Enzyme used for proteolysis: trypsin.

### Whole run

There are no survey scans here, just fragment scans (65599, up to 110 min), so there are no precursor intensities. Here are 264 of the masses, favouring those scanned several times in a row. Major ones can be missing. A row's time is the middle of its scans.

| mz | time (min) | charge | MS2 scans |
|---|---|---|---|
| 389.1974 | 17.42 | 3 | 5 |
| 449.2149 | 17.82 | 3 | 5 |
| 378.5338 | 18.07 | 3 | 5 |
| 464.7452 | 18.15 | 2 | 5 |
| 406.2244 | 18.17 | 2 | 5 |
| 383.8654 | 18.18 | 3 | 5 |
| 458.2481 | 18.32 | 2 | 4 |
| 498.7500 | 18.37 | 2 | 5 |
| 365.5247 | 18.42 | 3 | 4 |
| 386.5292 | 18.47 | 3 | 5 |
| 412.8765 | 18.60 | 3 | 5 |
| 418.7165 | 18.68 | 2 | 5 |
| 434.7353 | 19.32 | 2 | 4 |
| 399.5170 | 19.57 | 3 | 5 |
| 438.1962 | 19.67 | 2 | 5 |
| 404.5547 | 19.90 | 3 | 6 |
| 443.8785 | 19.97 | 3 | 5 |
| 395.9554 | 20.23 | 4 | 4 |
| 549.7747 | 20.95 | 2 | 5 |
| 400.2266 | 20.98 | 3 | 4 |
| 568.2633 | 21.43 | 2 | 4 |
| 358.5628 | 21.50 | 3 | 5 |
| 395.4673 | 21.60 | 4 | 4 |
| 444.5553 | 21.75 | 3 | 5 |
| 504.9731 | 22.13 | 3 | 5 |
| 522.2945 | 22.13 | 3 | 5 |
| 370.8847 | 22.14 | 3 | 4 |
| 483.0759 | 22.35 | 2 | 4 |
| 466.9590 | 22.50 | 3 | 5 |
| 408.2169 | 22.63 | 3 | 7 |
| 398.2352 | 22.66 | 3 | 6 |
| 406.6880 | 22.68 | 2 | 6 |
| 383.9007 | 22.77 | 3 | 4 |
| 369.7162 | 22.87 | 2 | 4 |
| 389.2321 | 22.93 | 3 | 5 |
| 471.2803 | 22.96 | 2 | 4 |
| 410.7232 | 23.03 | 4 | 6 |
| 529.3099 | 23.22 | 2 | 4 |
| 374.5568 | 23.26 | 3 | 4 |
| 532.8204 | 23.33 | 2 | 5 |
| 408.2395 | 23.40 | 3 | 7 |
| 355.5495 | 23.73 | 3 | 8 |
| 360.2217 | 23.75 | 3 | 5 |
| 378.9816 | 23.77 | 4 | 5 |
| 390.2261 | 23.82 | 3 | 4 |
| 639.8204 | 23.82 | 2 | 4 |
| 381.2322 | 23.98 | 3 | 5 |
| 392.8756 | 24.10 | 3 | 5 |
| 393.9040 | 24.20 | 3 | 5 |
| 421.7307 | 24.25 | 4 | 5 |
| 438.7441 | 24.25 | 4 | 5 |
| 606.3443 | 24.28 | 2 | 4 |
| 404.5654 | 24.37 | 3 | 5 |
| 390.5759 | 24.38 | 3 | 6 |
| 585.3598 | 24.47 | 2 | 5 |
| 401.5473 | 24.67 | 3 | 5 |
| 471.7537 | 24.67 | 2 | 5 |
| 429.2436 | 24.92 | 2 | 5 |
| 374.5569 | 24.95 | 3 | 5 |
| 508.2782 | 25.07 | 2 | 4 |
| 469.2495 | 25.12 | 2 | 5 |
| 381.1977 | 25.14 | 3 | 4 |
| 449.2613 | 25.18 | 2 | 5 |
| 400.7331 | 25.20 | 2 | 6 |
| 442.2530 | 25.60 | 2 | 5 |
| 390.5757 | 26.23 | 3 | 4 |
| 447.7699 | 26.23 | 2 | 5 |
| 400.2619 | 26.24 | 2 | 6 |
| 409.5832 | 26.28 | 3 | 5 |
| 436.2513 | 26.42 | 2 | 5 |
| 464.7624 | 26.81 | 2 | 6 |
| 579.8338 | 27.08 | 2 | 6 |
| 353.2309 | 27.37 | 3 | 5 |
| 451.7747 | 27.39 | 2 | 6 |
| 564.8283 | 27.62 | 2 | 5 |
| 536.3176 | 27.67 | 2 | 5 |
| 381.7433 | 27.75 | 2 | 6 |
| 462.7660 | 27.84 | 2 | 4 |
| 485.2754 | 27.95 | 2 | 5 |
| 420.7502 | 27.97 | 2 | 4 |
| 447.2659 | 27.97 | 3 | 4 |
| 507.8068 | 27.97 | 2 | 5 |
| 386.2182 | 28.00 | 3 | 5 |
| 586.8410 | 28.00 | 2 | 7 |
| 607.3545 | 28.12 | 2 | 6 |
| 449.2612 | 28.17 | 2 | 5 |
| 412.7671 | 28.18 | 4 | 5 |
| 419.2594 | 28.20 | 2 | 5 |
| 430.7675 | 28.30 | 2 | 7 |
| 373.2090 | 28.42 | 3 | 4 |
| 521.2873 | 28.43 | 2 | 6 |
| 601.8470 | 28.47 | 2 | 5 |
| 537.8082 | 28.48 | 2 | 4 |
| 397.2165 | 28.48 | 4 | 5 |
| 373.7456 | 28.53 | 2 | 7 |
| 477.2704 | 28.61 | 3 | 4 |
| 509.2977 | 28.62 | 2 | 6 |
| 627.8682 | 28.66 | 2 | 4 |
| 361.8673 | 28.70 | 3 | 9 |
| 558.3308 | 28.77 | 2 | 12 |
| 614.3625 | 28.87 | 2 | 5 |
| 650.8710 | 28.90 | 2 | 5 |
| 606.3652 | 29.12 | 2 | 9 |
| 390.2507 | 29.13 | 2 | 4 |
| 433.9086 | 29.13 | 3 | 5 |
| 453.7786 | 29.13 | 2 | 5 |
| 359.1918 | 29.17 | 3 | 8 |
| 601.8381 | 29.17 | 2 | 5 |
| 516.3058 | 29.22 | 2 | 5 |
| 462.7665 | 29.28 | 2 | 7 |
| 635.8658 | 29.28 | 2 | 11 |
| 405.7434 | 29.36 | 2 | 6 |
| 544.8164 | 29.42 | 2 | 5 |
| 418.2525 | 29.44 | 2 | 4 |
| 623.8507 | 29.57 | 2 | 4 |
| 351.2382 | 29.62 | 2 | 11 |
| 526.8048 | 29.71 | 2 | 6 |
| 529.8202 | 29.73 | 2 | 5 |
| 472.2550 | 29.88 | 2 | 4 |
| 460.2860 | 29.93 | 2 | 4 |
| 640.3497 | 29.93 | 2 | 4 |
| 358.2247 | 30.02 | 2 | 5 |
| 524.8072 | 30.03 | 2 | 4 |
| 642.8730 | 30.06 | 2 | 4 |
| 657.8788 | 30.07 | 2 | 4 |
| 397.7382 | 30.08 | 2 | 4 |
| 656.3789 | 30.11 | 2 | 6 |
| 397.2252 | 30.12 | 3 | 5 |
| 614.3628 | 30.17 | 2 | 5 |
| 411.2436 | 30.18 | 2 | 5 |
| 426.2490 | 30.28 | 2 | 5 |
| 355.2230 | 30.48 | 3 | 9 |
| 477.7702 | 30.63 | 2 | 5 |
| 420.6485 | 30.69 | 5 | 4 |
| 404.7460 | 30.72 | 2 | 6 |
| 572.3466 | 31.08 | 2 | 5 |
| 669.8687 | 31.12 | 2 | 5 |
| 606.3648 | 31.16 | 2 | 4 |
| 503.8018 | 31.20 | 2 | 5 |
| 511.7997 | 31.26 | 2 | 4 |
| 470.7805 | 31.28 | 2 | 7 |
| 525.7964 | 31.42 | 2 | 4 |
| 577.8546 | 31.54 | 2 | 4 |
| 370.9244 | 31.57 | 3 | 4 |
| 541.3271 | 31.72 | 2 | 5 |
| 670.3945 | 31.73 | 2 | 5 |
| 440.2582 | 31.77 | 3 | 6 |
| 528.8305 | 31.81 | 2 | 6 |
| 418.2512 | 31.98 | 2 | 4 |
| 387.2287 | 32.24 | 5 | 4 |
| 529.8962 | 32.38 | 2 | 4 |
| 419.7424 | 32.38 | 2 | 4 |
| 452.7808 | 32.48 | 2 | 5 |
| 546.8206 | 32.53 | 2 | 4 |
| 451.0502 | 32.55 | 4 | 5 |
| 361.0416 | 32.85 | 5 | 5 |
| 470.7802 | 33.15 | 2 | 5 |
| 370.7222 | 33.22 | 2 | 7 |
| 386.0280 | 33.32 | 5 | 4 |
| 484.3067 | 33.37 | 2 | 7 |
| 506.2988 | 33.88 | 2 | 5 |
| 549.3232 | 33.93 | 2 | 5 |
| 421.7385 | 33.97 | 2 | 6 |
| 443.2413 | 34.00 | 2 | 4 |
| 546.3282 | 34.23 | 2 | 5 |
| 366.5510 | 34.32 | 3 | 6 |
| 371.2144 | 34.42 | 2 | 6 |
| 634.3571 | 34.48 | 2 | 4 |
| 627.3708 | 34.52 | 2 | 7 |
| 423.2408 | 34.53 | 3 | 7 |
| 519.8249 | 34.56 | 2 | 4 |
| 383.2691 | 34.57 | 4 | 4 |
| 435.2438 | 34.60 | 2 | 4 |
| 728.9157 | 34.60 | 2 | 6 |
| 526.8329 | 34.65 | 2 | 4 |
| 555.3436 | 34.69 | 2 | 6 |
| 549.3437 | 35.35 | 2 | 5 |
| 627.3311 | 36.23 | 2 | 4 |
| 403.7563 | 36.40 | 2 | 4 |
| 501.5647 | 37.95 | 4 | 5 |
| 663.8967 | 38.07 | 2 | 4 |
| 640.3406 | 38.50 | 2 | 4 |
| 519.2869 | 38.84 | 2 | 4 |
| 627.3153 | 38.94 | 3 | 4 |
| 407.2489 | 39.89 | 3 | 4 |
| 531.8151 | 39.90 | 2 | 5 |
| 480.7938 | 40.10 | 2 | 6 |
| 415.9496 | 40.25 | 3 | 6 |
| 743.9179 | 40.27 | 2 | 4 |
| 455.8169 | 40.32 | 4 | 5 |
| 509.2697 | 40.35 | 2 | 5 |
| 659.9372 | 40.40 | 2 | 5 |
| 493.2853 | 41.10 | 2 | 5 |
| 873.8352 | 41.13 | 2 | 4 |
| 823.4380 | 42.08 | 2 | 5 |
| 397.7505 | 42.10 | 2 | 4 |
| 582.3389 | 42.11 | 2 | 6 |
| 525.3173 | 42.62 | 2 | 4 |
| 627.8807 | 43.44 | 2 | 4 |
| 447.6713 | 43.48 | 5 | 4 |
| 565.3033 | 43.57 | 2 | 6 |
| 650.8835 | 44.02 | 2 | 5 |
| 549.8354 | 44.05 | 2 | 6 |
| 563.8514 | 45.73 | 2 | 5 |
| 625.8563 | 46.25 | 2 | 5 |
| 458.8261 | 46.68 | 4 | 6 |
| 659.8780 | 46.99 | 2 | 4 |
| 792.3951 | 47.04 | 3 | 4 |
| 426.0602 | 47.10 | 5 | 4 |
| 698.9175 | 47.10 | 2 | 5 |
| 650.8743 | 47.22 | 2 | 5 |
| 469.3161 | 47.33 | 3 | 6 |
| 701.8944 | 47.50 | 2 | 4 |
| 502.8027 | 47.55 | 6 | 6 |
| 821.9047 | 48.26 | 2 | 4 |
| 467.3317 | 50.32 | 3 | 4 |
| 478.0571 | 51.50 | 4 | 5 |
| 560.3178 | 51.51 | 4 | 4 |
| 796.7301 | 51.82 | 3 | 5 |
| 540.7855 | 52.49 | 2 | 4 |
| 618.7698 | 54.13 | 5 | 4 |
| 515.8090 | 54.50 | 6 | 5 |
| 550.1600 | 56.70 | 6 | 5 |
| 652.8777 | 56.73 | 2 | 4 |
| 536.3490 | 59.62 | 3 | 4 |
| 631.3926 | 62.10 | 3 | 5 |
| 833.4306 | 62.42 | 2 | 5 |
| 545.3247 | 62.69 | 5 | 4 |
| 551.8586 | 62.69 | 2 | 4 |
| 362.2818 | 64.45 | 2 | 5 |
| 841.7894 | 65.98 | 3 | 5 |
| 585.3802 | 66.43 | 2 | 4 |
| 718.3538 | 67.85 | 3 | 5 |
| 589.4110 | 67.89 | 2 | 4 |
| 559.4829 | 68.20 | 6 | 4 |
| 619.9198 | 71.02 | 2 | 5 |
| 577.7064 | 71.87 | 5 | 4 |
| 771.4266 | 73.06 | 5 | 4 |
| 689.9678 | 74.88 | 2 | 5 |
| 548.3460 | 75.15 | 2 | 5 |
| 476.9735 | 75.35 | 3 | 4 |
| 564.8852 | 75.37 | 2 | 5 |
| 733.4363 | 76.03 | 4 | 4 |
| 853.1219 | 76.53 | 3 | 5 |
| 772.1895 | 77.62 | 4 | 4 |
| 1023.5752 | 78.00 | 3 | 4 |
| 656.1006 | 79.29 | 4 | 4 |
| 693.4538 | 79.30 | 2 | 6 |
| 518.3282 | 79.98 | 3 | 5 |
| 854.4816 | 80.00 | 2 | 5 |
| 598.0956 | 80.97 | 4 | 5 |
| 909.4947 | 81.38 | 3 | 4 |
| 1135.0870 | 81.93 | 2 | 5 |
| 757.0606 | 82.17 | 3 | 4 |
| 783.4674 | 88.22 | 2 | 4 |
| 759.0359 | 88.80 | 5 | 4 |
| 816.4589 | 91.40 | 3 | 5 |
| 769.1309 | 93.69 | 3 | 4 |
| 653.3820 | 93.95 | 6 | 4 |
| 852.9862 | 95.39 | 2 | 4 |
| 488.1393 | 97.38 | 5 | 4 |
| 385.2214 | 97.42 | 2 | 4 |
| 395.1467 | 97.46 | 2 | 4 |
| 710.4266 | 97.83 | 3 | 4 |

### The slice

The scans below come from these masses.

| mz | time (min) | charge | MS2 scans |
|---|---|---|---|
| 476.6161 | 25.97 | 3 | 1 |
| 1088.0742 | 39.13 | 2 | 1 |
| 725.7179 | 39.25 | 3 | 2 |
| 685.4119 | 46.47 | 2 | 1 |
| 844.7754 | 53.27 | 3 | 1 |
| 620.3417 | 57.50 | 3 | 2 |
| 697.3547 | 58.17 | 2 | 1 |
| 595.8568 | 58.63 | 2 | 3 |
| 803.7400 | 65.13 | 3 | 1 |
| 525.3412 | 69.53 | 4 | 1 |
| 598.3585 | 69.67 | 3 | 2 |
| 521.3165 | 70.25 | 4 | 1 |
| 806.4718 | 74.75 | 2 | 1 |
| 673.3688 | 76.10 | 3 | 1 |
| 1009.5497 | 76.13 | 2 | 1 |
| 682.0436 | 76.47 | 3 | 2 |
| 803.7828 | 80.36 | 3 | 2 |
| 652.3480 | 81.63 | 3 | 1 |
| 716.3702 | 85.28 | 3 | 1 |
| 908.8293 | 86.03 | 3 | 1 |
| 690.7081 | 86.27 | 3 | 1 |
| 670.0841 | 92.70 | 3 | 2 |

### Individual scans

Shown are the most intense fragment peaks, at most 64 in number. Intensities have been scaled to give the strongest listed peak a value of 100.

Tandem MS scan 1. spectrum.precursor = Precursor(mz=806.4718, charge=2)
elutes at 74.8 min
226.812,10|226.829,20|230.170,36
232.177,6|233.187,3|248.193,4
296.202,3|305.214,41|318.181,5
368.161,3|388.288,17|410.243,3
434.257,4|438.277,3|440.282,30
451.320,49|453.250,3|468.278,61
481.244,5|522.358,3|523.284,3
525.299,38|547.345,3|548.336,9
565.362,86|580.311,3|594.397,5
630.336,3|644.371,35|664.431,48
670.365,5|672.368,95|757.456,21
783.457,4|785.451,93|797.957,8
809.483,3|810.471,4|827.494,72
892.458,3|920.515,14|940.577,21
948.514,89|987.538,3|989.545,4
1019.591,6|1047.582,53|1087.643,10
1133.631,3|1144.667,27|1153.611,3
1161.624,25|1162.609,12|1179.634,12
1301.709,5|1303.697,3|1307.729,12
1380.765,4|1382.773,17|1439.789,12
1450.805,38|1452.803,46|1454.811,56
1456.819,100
Proposed sequence: (+304.21)-YGFIYVNK(+304.21)
Confidence: near certain
Could also be: none found
Identified fragments:
451.320  y1 +K(+304.21)
565.362  y2 +N
664.431  y3 +V
827.494  y4 +Y
940.577  y5 +I
1087.643  y6 +F
1144.667  y7 +G
468.278  b1 +(+304.21)-Y
525.299  b2 +G
672.368  b3 +F
785.451  b4 +I
948.514  b5 +Y
1047.582  b6 +V
1161.624  b7 +N
548.336  y2-NH3
809.483  y4-H2O
810.471  y4-NH3
440.282  a1
644.371  a3
757.456  a4
920.515  a5
1019.591  a6
1133.631  a7
797.957  precursor-NH3++
318.181  int GFI
481.244  int GFIY
305.214  tag ion

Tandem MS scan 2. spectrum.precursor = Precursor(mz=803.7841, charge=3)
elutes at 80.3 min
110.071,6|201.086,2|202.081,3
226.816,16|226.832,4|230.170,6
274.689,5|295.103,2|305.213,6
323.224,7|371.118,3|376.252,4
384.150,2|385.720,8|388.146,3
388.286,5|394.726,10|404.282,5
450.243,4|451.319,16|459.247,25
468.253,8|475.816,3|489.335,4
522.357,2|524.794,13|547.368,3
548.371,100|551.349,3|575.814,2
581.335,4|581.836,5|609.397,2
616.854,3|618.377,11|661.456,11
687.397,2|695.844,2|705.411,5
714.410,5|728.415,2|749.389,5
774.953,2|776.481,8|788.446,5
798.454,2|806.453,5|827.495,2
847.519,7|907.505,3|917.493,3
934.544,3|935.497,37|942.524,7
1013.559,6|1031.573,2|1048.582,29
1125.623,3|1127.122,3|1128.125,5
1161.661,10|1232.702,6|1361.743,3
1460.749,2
Proposed sequence: (+304.21)-ALESTELLAENSADLPK(+304.21)
Confidence: near certain
Could also be: none found
Identified fragments:
451.319  y1 +K(+304.21)
548.371  y2 +P
274.689  y2++
661.456  y3 +L
776.481  y4 +D
847.519  y5 +A
934.544  y6 +S
376.252  b1 +(+304.21)-A
489.335  b2 +L
618.377  b3 +E
705.411  b4 +S
806.453  b5 +T
935.497  b6 +E
1048.582  b7 +L
1161.661  b8 +L
1232.702  b9 +A
1361.743  b10 +E
1031.573  y7-NH3
687.397  b4-H2O
788.446  b5-H2O
917.493  b6-H2O
907.505  a6
201.086  int AE
202.081  int NS
388.146  int NSAD
305.213  tag ion

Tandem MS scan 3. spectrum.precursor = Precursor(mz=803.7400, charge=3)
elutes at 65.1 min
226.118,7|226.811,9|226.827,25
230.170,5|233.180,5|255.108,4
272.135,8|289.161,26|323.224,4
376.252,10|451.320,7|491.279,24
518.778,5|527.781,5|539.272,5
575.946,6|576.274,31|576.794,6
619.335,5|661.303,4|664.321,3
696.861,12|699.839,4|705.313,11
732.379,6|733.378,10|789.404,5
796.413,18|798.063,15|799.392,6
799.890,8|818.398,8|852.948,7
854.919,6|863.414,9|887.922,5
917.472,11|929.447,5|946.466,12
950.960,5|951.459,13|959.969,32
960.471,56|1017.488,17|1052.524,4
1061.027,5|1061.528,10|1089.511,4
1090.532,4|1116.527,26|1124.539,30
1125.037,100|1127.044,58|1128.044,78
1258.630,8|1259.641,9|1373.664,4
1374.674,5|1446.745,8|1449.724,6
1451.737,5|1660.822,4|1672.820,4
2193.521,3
Proposed sequence: (+304.21)-ADQNFRDLQAQLEGTENR
Confidence: near certain
Could also be: none found
Identified fragments:
289.161  y2 +NR
576.274  y5 +GTE
705.313  y6 +E
818.398  y7 +L
1017.488  y9 +AQ
1258.630  y11 +LQ
1373.664  y12 +D
959.969  y16++
376.252  b1 +(+304.21)-A
491.279  b2 +D
619.335  b3 +Q
733.378  b4 +N
518.778  b6++ +FR
696.861  b9++ +DLQ
732.379  b10++ +A
796.413  b11++ +Q
852.948  b12++ +L
917.472  b13++ +E
1061.027  b16++ +GTE
272.135  y2-NH3
950.960  y16-H2O++
951.459  y16-NH3++
863.414  b5-NH3
798.063  precursor-NH3+++
960.471  y16++ 13C
1061.528  b16++ 13C
1259.641  y11 13C
1374.674  y12 13C

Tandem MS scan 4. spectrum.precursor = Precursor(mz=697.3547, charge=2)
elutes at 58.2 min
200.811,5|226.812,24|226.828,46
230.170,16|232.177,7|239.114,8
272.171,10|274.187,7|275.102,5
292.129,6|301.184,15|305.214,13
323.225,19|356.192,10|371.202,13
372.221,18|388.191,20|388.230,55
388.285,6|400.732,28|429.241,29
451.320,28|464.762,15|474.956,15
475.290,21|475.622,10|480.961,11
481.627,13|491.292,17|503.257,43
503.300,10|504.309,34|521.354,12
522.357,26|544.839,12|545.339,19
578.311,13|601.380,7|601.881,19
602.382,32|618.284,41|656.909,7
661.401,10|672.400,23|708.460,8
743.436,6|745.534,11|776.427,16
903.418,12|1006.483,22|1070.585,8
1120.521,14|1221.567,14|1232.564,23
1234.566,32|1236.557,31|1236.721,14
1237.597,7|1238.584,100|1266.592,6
Proposed sequence: (+304.21)-WGIDDDNVR
Confidence: near certain
Could also be: none found
Identified fragments:
274.187  y2 +VR
388.230  y3 +N
503.257  y4 +D
618.284  y5 +D
903.418  y8 +GID
491.292  b1 +(+304.21)-W
661.401  b3 +GI
776.427  b4 +D
1006.483  b6 +DD
1120.521  b7 +N
371.202  y3-NH3
305.214  tag ion
Probable second peptide in the scan: (+304.21)-GAAPAAGGAAAGGM(+15.99)PLVDPNDSVAK(+304.21) (4+), giving y1 451.320, b3 504.309, y2 522.357, b5 672.400, y4 708.460, b6 743.436, b11 1070.585

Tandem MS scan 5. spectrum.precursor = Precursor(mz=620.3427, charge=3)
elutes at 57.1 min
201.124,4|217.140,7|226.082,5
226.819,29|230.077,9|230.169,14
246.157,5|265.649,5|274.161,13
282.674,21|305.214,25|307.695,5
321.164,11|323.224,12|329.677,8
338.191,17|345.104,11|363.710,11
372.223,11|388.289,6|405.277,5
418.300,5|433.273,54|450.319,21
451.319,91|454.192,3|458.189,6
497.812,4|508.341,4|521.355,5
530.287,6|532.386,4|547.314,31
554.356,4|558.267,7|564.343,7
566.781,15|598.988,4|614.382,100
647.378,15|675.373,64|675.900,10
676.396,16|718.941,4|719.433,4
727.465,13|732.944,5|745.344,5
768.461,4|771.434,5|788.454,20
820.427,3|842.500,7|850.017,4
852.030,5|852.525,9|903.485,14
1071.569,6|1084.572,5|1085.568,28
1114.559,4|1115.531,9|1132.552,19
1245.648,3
Proposed sequence: (+304.21)-QNQLDNDLYK(+304.21)
Confidence: near certain
Could also be: none found
Identified fragments:
451.319  y1 +K(+304.21)
614.382  y2 +Y
307.695  y2++
727.465  y3 +L
842.500  y4 +D
1071.569  y6 +DN
433.273  b1 +(+304.21)-Q
547.314  b2 +N
675.373  b3 +Q
788.454  b4 +L
903.485  b5 +D
1132.552  b7 +ND
1245.648  b8 +L
530.287  b2-NH3
771.434  b4-NH3
1115.531  b7-NH3
405.277  a1
647.378  a3
230.077  int DN
345.104  int DND
458.189  int LDND
305.214  tag ion

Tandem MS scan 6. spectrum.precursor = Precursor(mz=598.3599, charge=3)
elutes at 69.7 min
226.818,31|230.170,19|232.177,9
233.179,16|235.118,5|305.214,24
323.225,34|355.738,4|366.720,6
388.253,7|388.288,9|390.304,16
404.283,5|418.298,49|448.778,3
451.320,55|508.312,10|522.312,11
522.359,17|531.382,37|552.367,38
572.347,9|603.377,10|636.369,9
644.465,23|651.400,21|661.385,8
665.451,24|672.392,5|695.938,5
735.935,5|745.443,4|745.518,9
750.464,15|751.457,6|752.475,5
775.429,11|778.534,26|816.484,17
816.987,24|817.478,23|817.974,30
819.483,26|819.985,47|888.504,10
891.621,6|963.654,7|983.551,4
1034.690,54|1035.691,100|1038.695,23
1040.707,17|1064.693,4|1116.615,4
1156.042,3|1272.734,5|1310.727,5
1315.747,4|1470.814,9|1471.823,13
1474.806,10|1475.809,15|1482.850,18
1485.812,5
Proposed sequence: (+304.21)-LLQESGIPEAK(+304.21)
Confidence: toss-up
Could also be: none found
Identified fragments:
451.320  y1 +K(+304.21)
522.359  y2 +A
651.400  y3 +E
418.298  b1 +(+304.21)-L
531.382  b2 +L
1116.615  y8-H2O
390.304  a1
305.214  tag ion

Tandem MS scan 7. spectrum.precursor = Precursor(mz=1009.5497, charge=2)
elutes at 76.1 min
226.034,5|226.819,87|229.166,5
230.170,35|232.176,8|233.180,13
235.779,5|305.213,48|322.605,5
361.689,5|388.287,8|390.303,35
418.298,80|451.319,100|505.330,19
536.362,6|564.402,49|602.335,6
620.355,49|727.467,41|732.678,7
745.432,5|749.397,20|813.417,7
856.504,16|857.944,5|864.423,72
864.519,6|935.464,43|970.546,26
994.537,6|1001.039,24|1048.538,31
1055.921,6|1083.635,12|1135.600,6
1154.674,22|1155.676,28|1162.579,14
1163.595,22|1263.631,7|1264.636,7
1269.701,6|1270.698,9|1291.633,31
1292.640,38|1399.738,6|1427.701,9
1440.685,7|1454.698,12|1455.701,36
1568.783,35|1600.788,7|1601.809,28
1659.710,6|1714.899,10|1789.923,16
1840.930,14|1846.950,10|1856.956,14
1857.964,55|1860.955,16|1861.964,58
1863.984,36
Proposed sequence: (+304.21)-ISDEDALNEYLK(+304.21)
Confidence: near certain
Could also be: none found
Identified fragments:
451.319  y1 +K(+304.21)
564.402  y2 +L
727.467  y3 +Y
856.504  y4 +E
970.546  y5 +N
1083.635  y6 +L
1154.674  y7 +A
1269.701  y8 +D
1600.788  y11 +SDE
418.298  b1 +(+304.21)-I
505.330  b2 +S
620.355  b3 +D
749.397  b4 +E
864.423  b5 +D
935.464  b6 +A
1048.538  b7 +L
1162.579  b8 +N
1291.633  b9 +E
1454.698  b10 +Y
602.335  b3-H2O
390.303  a1
1263.631  a9
1001.039  precursor-NH3++
305.213  tag ion
1155.676  y7 13C
1264.636  a9 13C
1270.698  y8 13C
1292.640  b9 13C

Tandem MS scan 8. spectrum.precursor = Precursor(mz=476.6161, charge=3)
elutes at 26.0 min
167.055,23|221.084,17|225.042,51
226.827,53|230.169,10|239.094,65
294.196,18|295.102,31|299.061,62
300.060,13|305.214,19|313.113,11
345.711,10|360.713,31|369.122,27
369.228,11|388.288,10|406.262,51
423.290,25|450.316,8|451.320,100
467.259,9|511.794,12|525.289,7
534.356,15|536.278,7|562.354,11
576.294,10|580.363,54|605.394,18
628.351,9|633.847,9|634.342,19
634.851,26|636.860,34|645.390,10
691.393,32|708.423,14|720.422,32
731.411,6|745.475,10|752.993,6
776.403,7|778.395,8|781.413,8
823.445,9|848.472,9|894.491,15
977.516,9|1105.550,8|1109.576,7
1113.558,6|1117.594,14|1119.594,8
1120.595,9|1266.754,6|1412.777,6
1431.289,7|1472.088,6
Proposed sequence: TK(+304.21)ADQEK(+304.21)
Confidence: near certain
Could also be: none found
Identified fragments:
451.320  y1 +K(+304.21)
580.363  y2 +E
708.423  y3 +Q
823.445  y4 +D
894.491  y5 +A
534.356  b2 +TK(+304.21)
605.394  b3 +A
720.422  b4 +D
360.713  b4++
848.472  b5 +Q
977.516  b6 +E
562.354  y2-H2O
691.393  y3-NH3
345.711  y3-H2O++
294.196  b3-H2O++
305.214  tag ion

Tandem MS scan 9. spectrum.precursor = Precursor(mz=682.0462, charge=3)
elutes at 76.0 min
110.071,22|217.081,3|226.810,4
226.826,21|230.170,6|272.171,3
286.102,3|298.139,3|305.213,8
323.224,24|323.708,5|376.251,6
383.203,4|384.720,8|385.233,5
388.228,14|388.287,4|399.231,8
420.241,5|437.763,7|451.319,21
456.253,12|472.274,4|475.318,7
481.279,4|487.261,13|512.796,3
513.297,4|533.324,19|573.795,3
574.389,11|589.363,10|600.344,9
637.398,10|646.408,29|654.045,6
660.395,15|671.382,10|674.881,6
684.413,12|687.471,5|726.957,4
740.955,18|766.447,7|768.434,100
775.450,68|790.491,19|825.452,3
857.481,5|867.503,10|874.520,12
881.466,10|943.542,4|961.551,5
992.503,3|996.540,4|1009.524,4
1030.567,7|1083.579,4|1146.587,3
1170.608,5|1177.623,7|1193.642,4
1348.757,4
Proposed sequence: (+304.21)-DLIEVSSEVPAISPQR
Confidence: near certain
Could also be: none found
Identified fragments:
487.261  y4
600.344  y5 +I
671.382  y6 +A
768.434  y7 +P
384.720  y7++
867.503  y8 +V
996.540  y9 +E
1083.579  y10 +S
1170.608  y11 +S
420.241  b1 +(+304.21)-D
533.324  b2 +L
646.408  b3 +I
775.450  b4 +E
874.520  b5 +V
961.551  b6 +S
1177.623  b8 +SE
383.203  y3-NH3
943.542  b6-H2O
1030.567  b7-H2O
217.081  int SE
305.213  tag ion

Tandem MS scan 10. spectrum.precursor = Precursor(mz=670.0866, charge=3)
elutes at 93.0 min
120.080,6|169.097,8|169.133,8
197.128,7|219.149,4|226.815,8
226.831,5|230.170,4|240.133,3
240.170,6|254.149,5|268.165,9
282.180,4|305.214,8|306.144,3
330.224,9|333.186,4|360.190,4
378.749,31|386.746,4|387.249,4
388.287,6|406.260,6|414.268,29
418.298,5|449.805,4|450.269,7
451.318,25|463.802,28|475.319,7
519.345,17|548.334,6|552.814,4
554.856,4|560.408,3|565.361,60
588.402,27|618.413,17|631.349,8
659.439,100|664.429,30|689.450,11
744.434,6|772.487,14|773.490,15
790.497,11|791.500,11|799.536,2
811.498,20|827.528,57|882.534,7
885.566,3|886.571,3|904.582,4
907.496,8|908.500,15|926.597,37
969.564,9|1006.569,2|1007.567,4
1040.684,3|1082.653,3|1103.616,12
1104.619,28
Proposed sequence: (+304.21)-LGIAPAVISAFVNK(+304.21)
Confidence: near certain
Could also be: none found
Identified fragments:
451.318  y1 +K(+304.21)
565.361  y2 +N
664.429  y3 +V
811.498  y4 +F
882.534  y5 +A
969.564  y6 +S
1082.653  y7 +I
418.298  b1 +(+304.21)-L
475.319  b2 +G
588.402  b3 +I
659.439  b4 +A
827.528  b6 +PA
926.597  b7 +V
548.334  y2-NH3
560.408  a3
799.536  a6
169.097  int AP
240.133  int APA
268.165  int PAV
282.180  int IAP
306.144  int SAF
120.080  F immonium
305.214  tag ion
Probable second peptide in the scan: (+304.21)-TLVATLPVYLNALTGR (3+), giving y3 333.186, b2 519.345, b3 618.413, y6 631.349, b4 689.450, y7 744.434, b5 790.497, y8 907.496, y9 1006.569, y10 1103.616

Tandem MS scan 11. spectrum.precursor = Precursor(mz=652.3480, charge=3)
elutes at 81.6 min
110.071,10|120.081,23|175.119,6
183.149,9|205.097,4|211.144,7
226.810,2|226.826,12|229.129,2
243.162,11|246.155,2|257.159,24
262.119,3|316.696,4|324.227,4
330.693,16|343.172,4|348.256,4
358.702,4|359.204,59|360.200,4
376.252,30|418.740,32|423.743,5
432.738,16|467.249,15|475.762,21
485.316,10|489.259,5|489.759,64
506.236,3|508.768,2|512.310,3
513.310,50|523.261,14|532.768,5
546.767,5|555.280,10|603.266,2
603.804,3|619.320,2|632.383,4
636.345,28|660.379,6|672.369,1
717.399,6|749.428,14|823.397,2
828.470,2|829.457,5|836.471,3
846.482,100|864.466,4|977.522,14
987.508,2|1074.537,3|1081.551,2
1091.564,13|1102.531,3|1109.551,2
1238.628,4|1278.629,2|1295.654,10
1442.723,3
Proposed sequence: (+304.21)-AHFGFNMPILYNAR
Confidence: near certain
Could also be: none found
Identified fragments:
175.119  y1 +R
246.155  y2 +A
360.200  y3 +N
523.261  y4 +Y
636.345  y5 +L
749.428  y6 +I
846.482  y7 +P
423.743  y7++
977.522  y8 +M
1091.564  y9 +N
1238.628  y10 +F
1295.654  y11 +G
1442.723  y12 +F
376.252  b1 +(+304.21)-A
513.310  b2 +H
257.159  b2++
660.379  b3 +F
330.693  b3++
717.399  b4 +G
359.204  b4++
864.466  b5 +F
432.738  b5++
489.759  b6++ +N
1109.551  b7 +M
555.280  b7++
603.804  b8++ +P
229.129  y2-NH3
343.172  y3-NH3
506.236  y4-NH3
619.320  y5-NH3
829.457  y7-NH3
1074.537  y9-NH3
1278.629  y11-NH3
546.767  b7-NH3++
348.256  a1
485.316  a2
632.383  a3
836.471  a5
1081.551  a7
183.149  int PI-CO
205.097  int FG
211.144  int PI
262.119  int FN
324.227  int PIL
672.369  int PILYNA
110.071  H immonium
120.081  F immonium

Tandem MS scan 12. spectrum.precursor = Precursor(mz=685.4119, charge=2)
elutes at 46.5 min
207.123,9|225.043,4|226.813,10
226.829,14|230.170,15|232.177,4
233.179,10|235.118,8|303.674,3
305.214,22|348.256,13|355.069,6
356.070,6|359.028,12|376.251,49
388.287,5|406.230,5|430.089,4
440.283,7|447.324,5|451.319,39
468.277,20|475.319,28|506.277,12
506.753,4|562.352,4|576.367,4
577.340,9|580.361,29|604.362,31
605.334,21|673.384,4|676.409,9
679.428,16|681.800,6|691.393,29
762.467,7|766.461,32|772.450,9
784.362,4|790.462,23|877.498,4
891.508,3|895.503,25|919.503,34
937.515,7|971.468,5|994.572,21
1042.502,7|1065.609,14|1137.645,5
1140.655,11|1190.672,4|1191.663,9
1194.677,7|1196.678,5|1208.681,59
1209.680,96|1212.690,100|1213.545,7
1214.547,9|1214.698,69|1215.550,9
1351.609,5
Proposed sequence: (+304.21)-AVESVEK(+304.21)
Confidence: near certain
Could also be: none found
Identified fragments:
451.319  y1 +K(+304.21)
580.361  y2 +E
679.428  y3 +V
766.461  y4 +S
895.503  y5 +E
994.572  y6 +V
376.251  b1 +(+304.21)-A
475.319  b2 +V
604.362  b3 +E
691.393  b4 +S
790.462  b5 +V
919.503  b6 +E
562.352  y2-H2O
877.498  y5-H2O
673.384  b4-H2O
772.450  b5-H2O
348.256  a1
447.324  a2
576.367  a3
762.467  a5
891.508  a6
676.409  precursor-H2O++
305.214  tag ion

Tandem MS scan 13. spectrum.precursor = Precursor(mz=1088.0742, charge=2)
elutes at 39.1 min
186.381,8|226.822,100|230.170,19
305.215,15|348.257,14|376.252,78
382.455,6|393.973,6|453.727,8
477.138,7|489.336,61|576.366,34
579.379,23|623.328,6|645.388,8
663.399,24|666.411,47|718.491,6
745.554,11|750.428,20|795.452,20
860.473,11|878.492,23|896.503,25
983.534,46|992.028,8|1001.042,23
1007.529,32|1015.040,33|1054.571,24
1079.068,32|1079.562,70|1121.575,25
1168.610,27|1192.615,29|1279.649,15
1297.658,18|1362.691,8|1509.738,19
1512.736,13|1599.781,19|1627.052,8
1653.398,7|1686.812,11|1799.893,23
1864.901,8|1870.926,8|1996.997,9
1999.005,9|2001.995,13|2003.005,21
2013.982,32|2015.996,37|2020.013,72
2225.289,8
Proposed sequence: (+304.21)-AISSSQENASTESK(+304.21)Q
Confidence: near certain
Could also be: none found
Identified fragments:
579.379  y2 +K(+304.21)Q
666.411  y3 +S
795.452  y4 +E
896.503  y5 +T
983.534  y6 +S
1054.571  y7 +A
1168.610  y8 +N
1297.658  y9 +E
1512.736  y11 +SQ
1599.781  y12 +S
1686.812  y13 +S
1799.893  y14 +I
376.252  b1 +(+304.21)-A
489.336  b2 +I
576.366  b3 +S
663.399  b4 +S
750.428  b5 +S
878.492  b6 +Q
1007.529  b7 +E
1121.575  b8 +N
1192.615  b9 +A
1279.649  b10 +S
1509.738  b12 +TE
1015.040  b14++ +SK(+304.21)
645.388  b4-H2O
860.473  b6-H2O
1362.691  b11-H2O
348.257  a1
1079.068  precursor-H2O++
1079.562  precursor-NH3++
305.215  tag ion

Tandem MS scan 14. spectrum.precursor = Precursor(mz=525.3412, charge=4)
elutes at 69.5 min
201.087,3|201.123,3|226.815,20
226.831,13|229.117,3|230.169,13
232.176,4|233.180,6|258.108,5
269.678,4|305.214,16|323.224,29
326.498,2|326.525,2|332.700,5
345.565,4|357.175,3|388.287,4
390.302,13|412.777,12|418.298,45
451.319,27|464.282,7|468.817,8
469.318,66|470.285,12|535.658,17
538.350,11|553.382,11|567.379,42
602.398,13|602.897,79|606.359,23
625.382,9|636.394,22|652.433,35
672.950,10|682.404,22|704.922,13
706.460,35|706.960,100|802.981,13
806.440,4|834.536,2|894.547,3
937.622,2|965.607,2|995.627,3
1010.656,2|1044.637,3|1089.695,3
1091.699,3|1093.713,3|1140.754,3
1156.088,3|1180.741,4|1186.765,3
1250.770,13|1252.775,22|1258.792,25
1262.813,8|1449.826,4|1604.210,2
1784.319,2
Proposed sequence: (+304.21)-SK(+304.21)LPVAVLGSSK(+304.21)
Confidence: near certain
Could also be: none found
Identified fragments:
451.319  y1 +K(+304.21)
538.350  y2 +S
269.678  y2++
625.382  y3 +S
682.404  y4 +G
894.547  y6 +VL
412.777  b2++ +(+304.21)-SK(+304.21)
937.622  b3 +L
469.318  b3++
567.379  b5++ +PV
602.897  b6++ +A
652.433  b7++ +V
332.700  y4-H2O++
305.214  tag ion

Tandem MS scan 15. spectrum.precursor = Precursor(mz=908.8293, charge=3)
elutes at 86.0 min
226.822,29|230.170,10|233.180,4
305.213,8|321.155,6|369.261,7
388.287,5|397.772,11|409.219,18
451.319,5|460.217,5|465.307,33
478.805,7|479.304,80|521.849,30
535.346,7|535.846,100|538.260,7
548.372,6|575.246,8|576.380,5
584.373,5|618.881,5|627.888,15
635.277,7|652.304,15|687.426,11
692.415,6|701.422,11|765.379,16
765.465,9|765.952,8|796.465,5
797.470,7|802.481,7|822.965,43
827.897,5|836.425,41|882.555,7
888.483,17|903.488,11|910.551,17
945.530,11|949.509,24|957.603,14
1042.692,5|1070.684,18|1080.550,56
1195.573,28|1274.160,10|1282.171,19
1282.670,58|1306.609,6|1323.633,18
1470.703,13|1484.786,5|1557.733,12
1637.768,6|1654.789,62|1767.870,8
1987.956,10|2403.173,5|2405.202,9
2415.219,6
Proposed sequence: (+304.21)-K(+304.21)GYLPSFQDMLAINEAYR
Confidence: near certain
Could also be: none found
Identified fragments:
409.219  y3 +AYR
538.260  y4 +E
652.304  y5 +N
836.425  y7 +AI
949.509  y8 +L
1080.550  y9 +M
1195.573  y10 +D
1323.633  y11 +Q
1470.703  y12 +F
1557.733  y13 +S
1654.789  y14 +P
827.897  y14++
1767.870  y15 +L
1987.956  y17 +GY
369.261  b1++ +(+304.21)-K(+304.21)
397.772  b2++ +G
957.603  b3 +Y
479.304  b3++
1070.684  b4 +L
535.846  b4++
584.373  b5++ +P
627.888  b6++ +S
701.422  b7++ +F
822.965  b9++ +QD
888.483  b10++ +M
321.155  y2-NH3
635.277  y5-NH3
1306.609  y11-NH3
1637.768  y14-NH3
618.881  b6-H2O++
692.415  b7-H2O++
1042.692  a4
460.217  int PSFQ
575.246  int PSFQD
305.213  tag ion

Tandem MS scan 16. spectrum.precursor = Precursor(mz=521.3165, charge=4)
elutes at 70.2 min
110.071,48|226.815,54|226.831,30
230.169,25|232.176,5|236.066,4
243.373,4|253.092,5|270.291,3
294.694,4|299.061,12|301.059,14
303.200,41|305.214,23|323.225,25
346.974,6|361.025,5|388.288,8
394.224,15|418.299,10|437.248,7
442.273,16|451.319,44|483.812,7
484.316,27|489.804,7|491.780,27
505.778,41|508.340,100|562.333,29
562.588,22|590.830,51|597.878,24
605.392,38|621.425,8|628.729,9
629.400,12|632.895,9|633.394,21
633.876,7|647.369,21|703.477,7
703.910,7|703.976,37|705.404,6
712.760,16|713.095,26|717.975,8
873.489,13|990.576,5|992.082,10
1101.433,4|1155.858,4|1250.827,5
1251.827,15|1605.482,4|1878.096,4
Proposed sequence: (+304.21)-HFGLNHLGLLAPGK(+304.21)
Confidence: near certain
Could also be: none found
Identified fragments:
451.319  y1 +K(+304.21)
508.340  y2 +G
605.392  y3 +P
303.200  y3++
442.273  b1 +(+304.21)-H
873.489  b5
437.248  b5++
505.778  b6++ +H
590.830  b8++ +LG
394.224  b8+++
647.369  b9++ +L
703.910  b10++ +L
110.071  H immonium
305.214  tag ion

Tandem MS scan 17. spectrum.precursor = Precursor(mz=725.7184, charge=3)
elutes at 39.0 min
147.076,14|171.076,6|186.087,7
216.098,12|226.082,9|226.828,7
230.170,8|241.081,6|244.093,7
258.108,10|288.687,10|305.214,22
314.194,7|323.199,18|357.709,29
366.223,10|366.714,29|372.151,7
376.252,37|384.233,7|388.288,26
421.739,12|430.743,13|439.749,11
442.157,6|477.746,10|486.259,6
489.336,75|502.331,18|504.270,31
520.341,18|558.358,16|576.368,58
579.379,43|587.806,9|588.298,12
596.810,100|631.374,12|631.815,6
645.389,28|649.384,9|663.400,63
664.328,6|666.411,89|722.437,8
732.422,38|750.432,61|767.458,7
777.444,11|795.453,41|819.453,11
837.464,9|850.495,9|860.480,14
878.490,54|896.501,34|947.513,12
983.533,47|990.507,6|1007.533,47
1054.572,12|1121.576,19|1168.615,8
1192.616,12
The same neutral mass as scan 13, at another charge and at about the same time. Shared peaks include scan 13's b9, y2, y3, y4, y5, y6, y7 and y8.
Proposed sequence: (+304.21)-AISSSQENASTESK(+304.21)Q
Confidence: near certain
Could also be: none found
Identified fragments:
147.076  y1 +Q
579.379  y2 +K(+304.21)
666.411  y3 +S
795.453  y4 +E
896.501  y5 +T
983.533  y6 +S
1054.572  y7 +A
1168.615  y8 +N
376.252  b1 +(+304.21)-A
489.336  b2 +I
576.368  b3 +S
663.400  b4 +S
750.432  b5 +S
878.490  b6 +Q
1007.533  b7 +E
1121.576  b8 +N
1192.616  b9 +A
649.384  y3-NH3
777.444  y4-H2O
439.749  y5-H2O++
558.358  b3-H2O
645.389  b4-H2O
732.422  b5-H2O
860.480  b6-H2O
990.507  b7-NH3
722.437  a5
850.495  a6
186.087  int NA
216.098  int SQ
226.082  int EN-H2O
244.093  int EN
258.108  int QE
372.151  int QEN
502.331  int SK(+304.21)-H2O
520.341  int SK(+304.21)
305.214  tag ion

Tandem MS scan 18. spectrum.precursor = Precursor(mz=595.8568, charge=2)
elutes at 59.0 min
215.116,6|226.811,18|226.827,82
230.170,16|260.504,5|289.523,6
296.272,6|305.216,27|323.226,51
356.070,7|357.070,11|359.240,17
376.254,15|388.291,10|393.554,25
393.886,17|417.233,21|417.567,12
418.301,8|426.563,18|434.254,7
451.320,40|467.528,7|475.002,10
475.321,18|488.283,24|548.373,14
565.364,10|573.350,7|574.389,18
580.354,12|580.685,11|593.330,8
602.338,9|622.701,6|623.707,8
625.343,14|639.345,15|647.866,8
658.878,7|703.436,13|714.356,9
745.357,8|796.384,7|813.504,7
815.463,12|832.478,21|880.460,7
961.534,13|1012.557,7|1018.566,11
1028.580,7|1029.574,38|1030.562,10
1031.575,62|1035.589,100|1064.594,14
Proposed sequence: (+304.21)-AVVEELAR
Confidence: very likely
Could also be: none found
Identified fragments:
359.240  y3 +LAR
488.283  y4 +E
815.463  y7 +VVE
376.254  b1 +(+304.21)-A
475.321  b2 +V
574.389  b3 +V
703.436  b4 +E
832.478  b5 +E
305.216  tag ion

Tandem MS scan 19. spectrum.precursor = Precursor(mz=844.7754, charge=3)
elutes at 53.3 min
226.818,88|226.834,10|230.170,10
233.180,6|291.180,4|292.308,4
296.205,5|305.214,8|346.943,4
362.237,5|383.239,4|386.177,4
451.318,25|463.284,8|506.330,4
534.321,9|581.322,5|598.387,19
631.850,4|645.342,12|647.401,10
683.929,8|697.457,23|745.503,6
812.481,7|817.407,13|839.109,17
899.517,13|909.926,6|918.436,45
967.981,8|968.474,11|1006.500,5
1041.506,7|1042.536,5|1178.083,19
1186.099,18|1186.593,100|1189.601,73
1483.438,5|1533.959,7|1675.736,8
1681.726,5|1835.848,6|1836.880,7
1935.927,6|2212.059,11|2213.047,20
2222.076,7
Proposed sequence: (+304.21)-GTAIGNRGEENTESDVFK(+304.21)
Confidence: near certain
Could also be: none found
Identified fragments:
451.318  y1 +K(+304.21)
598.387  y2 +F
697.457  y3 +V
812.481  y4 +D
899.517  y5 +S
362.237  b1 +(+304.21)-G
463.284  b2 +T
534.321  b3 +A
647.401  b4 +I
645.342  b10++
817.407  b13++ +NTE
1835.848  b15 +SD
918.436  b15++
967.981  b16++ +V
1041.506  b17++ +F
291.180  y2-NH3++
909.926  b15-NH3++
506.330  a3
839.109  precursor-NH3+++
305.214  tag ion
968.474  b16++ 13C

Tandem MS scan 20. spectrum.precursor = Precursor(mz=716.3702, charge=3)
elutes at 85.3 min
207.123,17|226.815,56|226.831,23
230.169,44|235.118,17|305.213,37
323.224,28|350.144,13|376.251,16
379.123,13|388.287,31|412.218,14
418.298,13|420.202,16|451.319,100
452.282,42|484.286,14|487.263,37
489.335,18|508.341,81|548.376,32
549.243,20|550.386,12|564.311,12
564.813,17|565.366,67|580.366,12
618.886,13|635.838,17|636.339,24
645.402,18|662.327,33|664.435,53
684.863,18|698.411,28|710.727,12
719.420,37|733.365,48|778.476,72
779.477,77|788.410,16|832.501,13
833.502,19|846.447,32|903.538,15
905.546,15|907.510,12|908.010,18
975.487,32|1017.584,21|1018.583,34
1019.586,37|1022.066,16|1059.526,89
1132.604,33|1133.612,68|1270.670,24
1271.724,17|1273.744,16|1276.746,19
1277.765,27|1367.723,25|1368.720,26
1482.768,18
Proposed sequence: unidentified
Part of the spectrum fits: (+304.21)-FLVNPHDNANFVALLR (3+), giving b2 565.366, b3 664.435, b4 778.476, y7 832.501, y8 903.538, y9 1017.584, y10 1132.604

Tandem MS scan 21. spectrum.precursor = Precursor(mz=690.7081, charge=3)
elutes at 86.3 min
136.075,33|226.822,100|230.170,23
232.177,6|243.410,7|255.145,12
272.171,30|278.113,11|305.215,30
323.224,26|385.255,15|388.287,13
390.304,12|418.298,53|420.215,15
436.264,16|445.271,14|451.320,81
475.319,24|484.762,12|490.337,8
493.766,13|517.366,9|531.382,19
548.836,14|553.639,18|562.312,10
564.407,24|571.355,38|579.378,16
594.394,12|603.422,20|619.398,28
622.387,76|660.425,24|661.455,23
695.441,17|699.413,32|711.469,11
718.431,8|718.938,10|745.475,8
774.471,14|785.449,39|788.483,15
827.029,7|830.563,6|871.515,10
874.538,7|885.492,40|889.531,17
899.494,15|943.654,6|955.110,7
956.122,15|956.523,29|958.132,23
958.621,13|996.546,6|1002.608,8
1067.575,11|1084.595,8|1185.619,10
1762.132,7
Proposed sequence: (+304.21)-LGFYNSQAWQSVIPR
Confidence: near certain
Could also be: none found
Identified fragments:
272.171  y2 +PR
385.255  y3 +I
571.355  y5 +SV
699.413  y6 +Q
885.492  y7 +W
956.523  y8 +A
1084.595  y9 +Q
418.298  b1 +(+304.21)-L
475.319  b2 +G
622.387  b3 +F
785.449  b4 +Y
899.494  b5 +N
1185.619  b8 +SQA
255.145  y2-NH3
390.304  a1
594.394  a3
136.075  Y immonium
305.215  tag ion

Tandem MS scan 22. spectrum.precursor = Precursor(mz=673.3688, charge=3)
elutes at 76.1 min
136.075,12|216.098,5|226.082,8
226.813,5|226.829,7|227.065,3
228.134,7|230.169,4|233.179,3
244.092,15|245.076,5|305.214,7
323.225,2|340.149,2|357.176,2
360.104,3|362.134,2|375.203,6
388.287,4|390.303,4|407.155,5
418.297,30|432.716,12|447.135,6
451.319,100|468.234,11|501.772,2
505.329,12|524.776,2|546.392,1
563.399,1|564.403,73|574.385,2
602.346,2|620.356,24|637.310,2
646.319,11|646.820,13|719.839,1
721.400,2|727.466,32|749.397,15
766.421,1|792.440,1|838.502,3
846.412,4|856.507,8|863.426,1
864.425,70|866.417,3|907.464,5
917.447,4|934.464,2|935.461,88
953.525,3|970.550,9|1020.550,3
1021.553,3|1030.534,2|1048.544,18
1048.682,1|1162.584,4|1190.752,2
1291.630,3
The same neutral mass as scan 7, in a different charge state and at about the same time. Shared peaks include scan 7's b7, b8, b9, y1, y2, y3, y4 and y5.
Proposed sequence: (+304.21)-ISDEDALNEYLK(+304.21)
Confidence: near certain
Could also be: none found
Identified fragments:
451.319  y1 +K(+304.21)
564.403  y2 +L
727.466  y3 +Y
856.507  y4 +E
970.550  y5 +N
418.297  b1 +(+304.21)-I
505.329  b2 +S
620.356  b3 +D
749.397  b4 +E
864.425  b5 +D
935.461  b6 +A
1048.544  b7 +L
1162.584  b8 +N
1291.630  b9 +E
546.392  y2-H2O
838.502  y4-H2O
953.525  y5-NH3
602.346  b3-H2O
846.412  b5-H2O
917.447  b6-H2O
1030.534  b7-H2O
390.303  a1
721.400  a4
907.464  a6
1020.550  a7
216.098  int NE-CO
226.082  int NE-H2O
227.065  int DE-H2O
228.134  int LN
244.092  int NE
245.076  int DE
357.176  int LNE
360.104  int DED
407.155  int NEY
447.135  int SDED
136.075  Y immonium
305.214  tag ion
1021.553  a7 13C

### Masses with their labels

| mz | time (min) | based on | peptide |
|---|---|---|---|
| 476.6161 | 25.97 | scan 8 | TK(+304.21)ADQEK(+304.21) |
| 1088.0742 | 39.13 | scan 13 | (+304.21)-AISSSQENASTESK(+304.21)Q |
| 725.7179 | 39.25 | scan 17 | (+304.21)-AISSSQENASTESK(+304.21)Q |
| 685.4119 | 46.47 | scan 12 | (+304.21)-AVESVEK(+304.21) |
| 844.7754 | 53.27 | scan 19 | (+304.21)-GTAIGNRGEENTESDVFK(+304.21) |
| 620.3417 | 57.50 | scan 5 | (+304.21)-QNQLDNDLYK(+304.21) |
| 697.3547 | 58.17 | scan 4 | (+304.21)-WGIDDDNVR |
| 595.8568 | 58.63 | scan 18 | (+304.21)-AVVEELAR |
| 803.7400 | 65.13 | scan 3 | (+304.21)-ADQNFRDLQAQLEGTENR |
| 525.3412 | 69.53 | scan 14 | (+304.21)-SK(+304.21)LPVAVLGSSK(+304.21) |
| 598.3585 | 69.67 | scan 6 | (+304.21)-LLQESGIPEAK(+304.21) (uncertain) |
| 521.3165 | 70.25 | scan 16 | (+304.21)-HFGLNHLGLLAPGK(+304.21) |
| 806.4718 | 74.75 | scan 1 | (+304.21)-YGFIYVNK(+304.21) |
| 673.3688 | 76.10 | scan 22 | (+304.21)-ISDEDALNEYLK(+304.21) |
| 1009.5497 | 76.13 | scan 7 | (+304.21)-ISDEDALNEYLK(+304.21) |
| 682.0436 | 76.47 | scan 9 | (+304.21)-DLIEVSSEVPAISPQR |
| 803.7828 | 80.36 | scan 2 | (+304.21)-ALESTELLAENSADLPK(+304.21) |
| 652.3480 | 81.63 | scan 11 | (+304.21)-AHFGFNMPILYNAR |
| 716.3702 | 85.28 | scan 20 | unknown |
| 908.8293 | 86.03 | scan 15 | (+304.21)-K(+304.21)GYLPSFQDMLAINEAYR |
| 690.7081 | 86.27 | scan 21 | (+304.21)-LGFYNSQAWQSVIPR |
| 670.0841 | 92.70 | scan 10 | (+304.21)-LGIAPAVISAFVNK(+304.21) |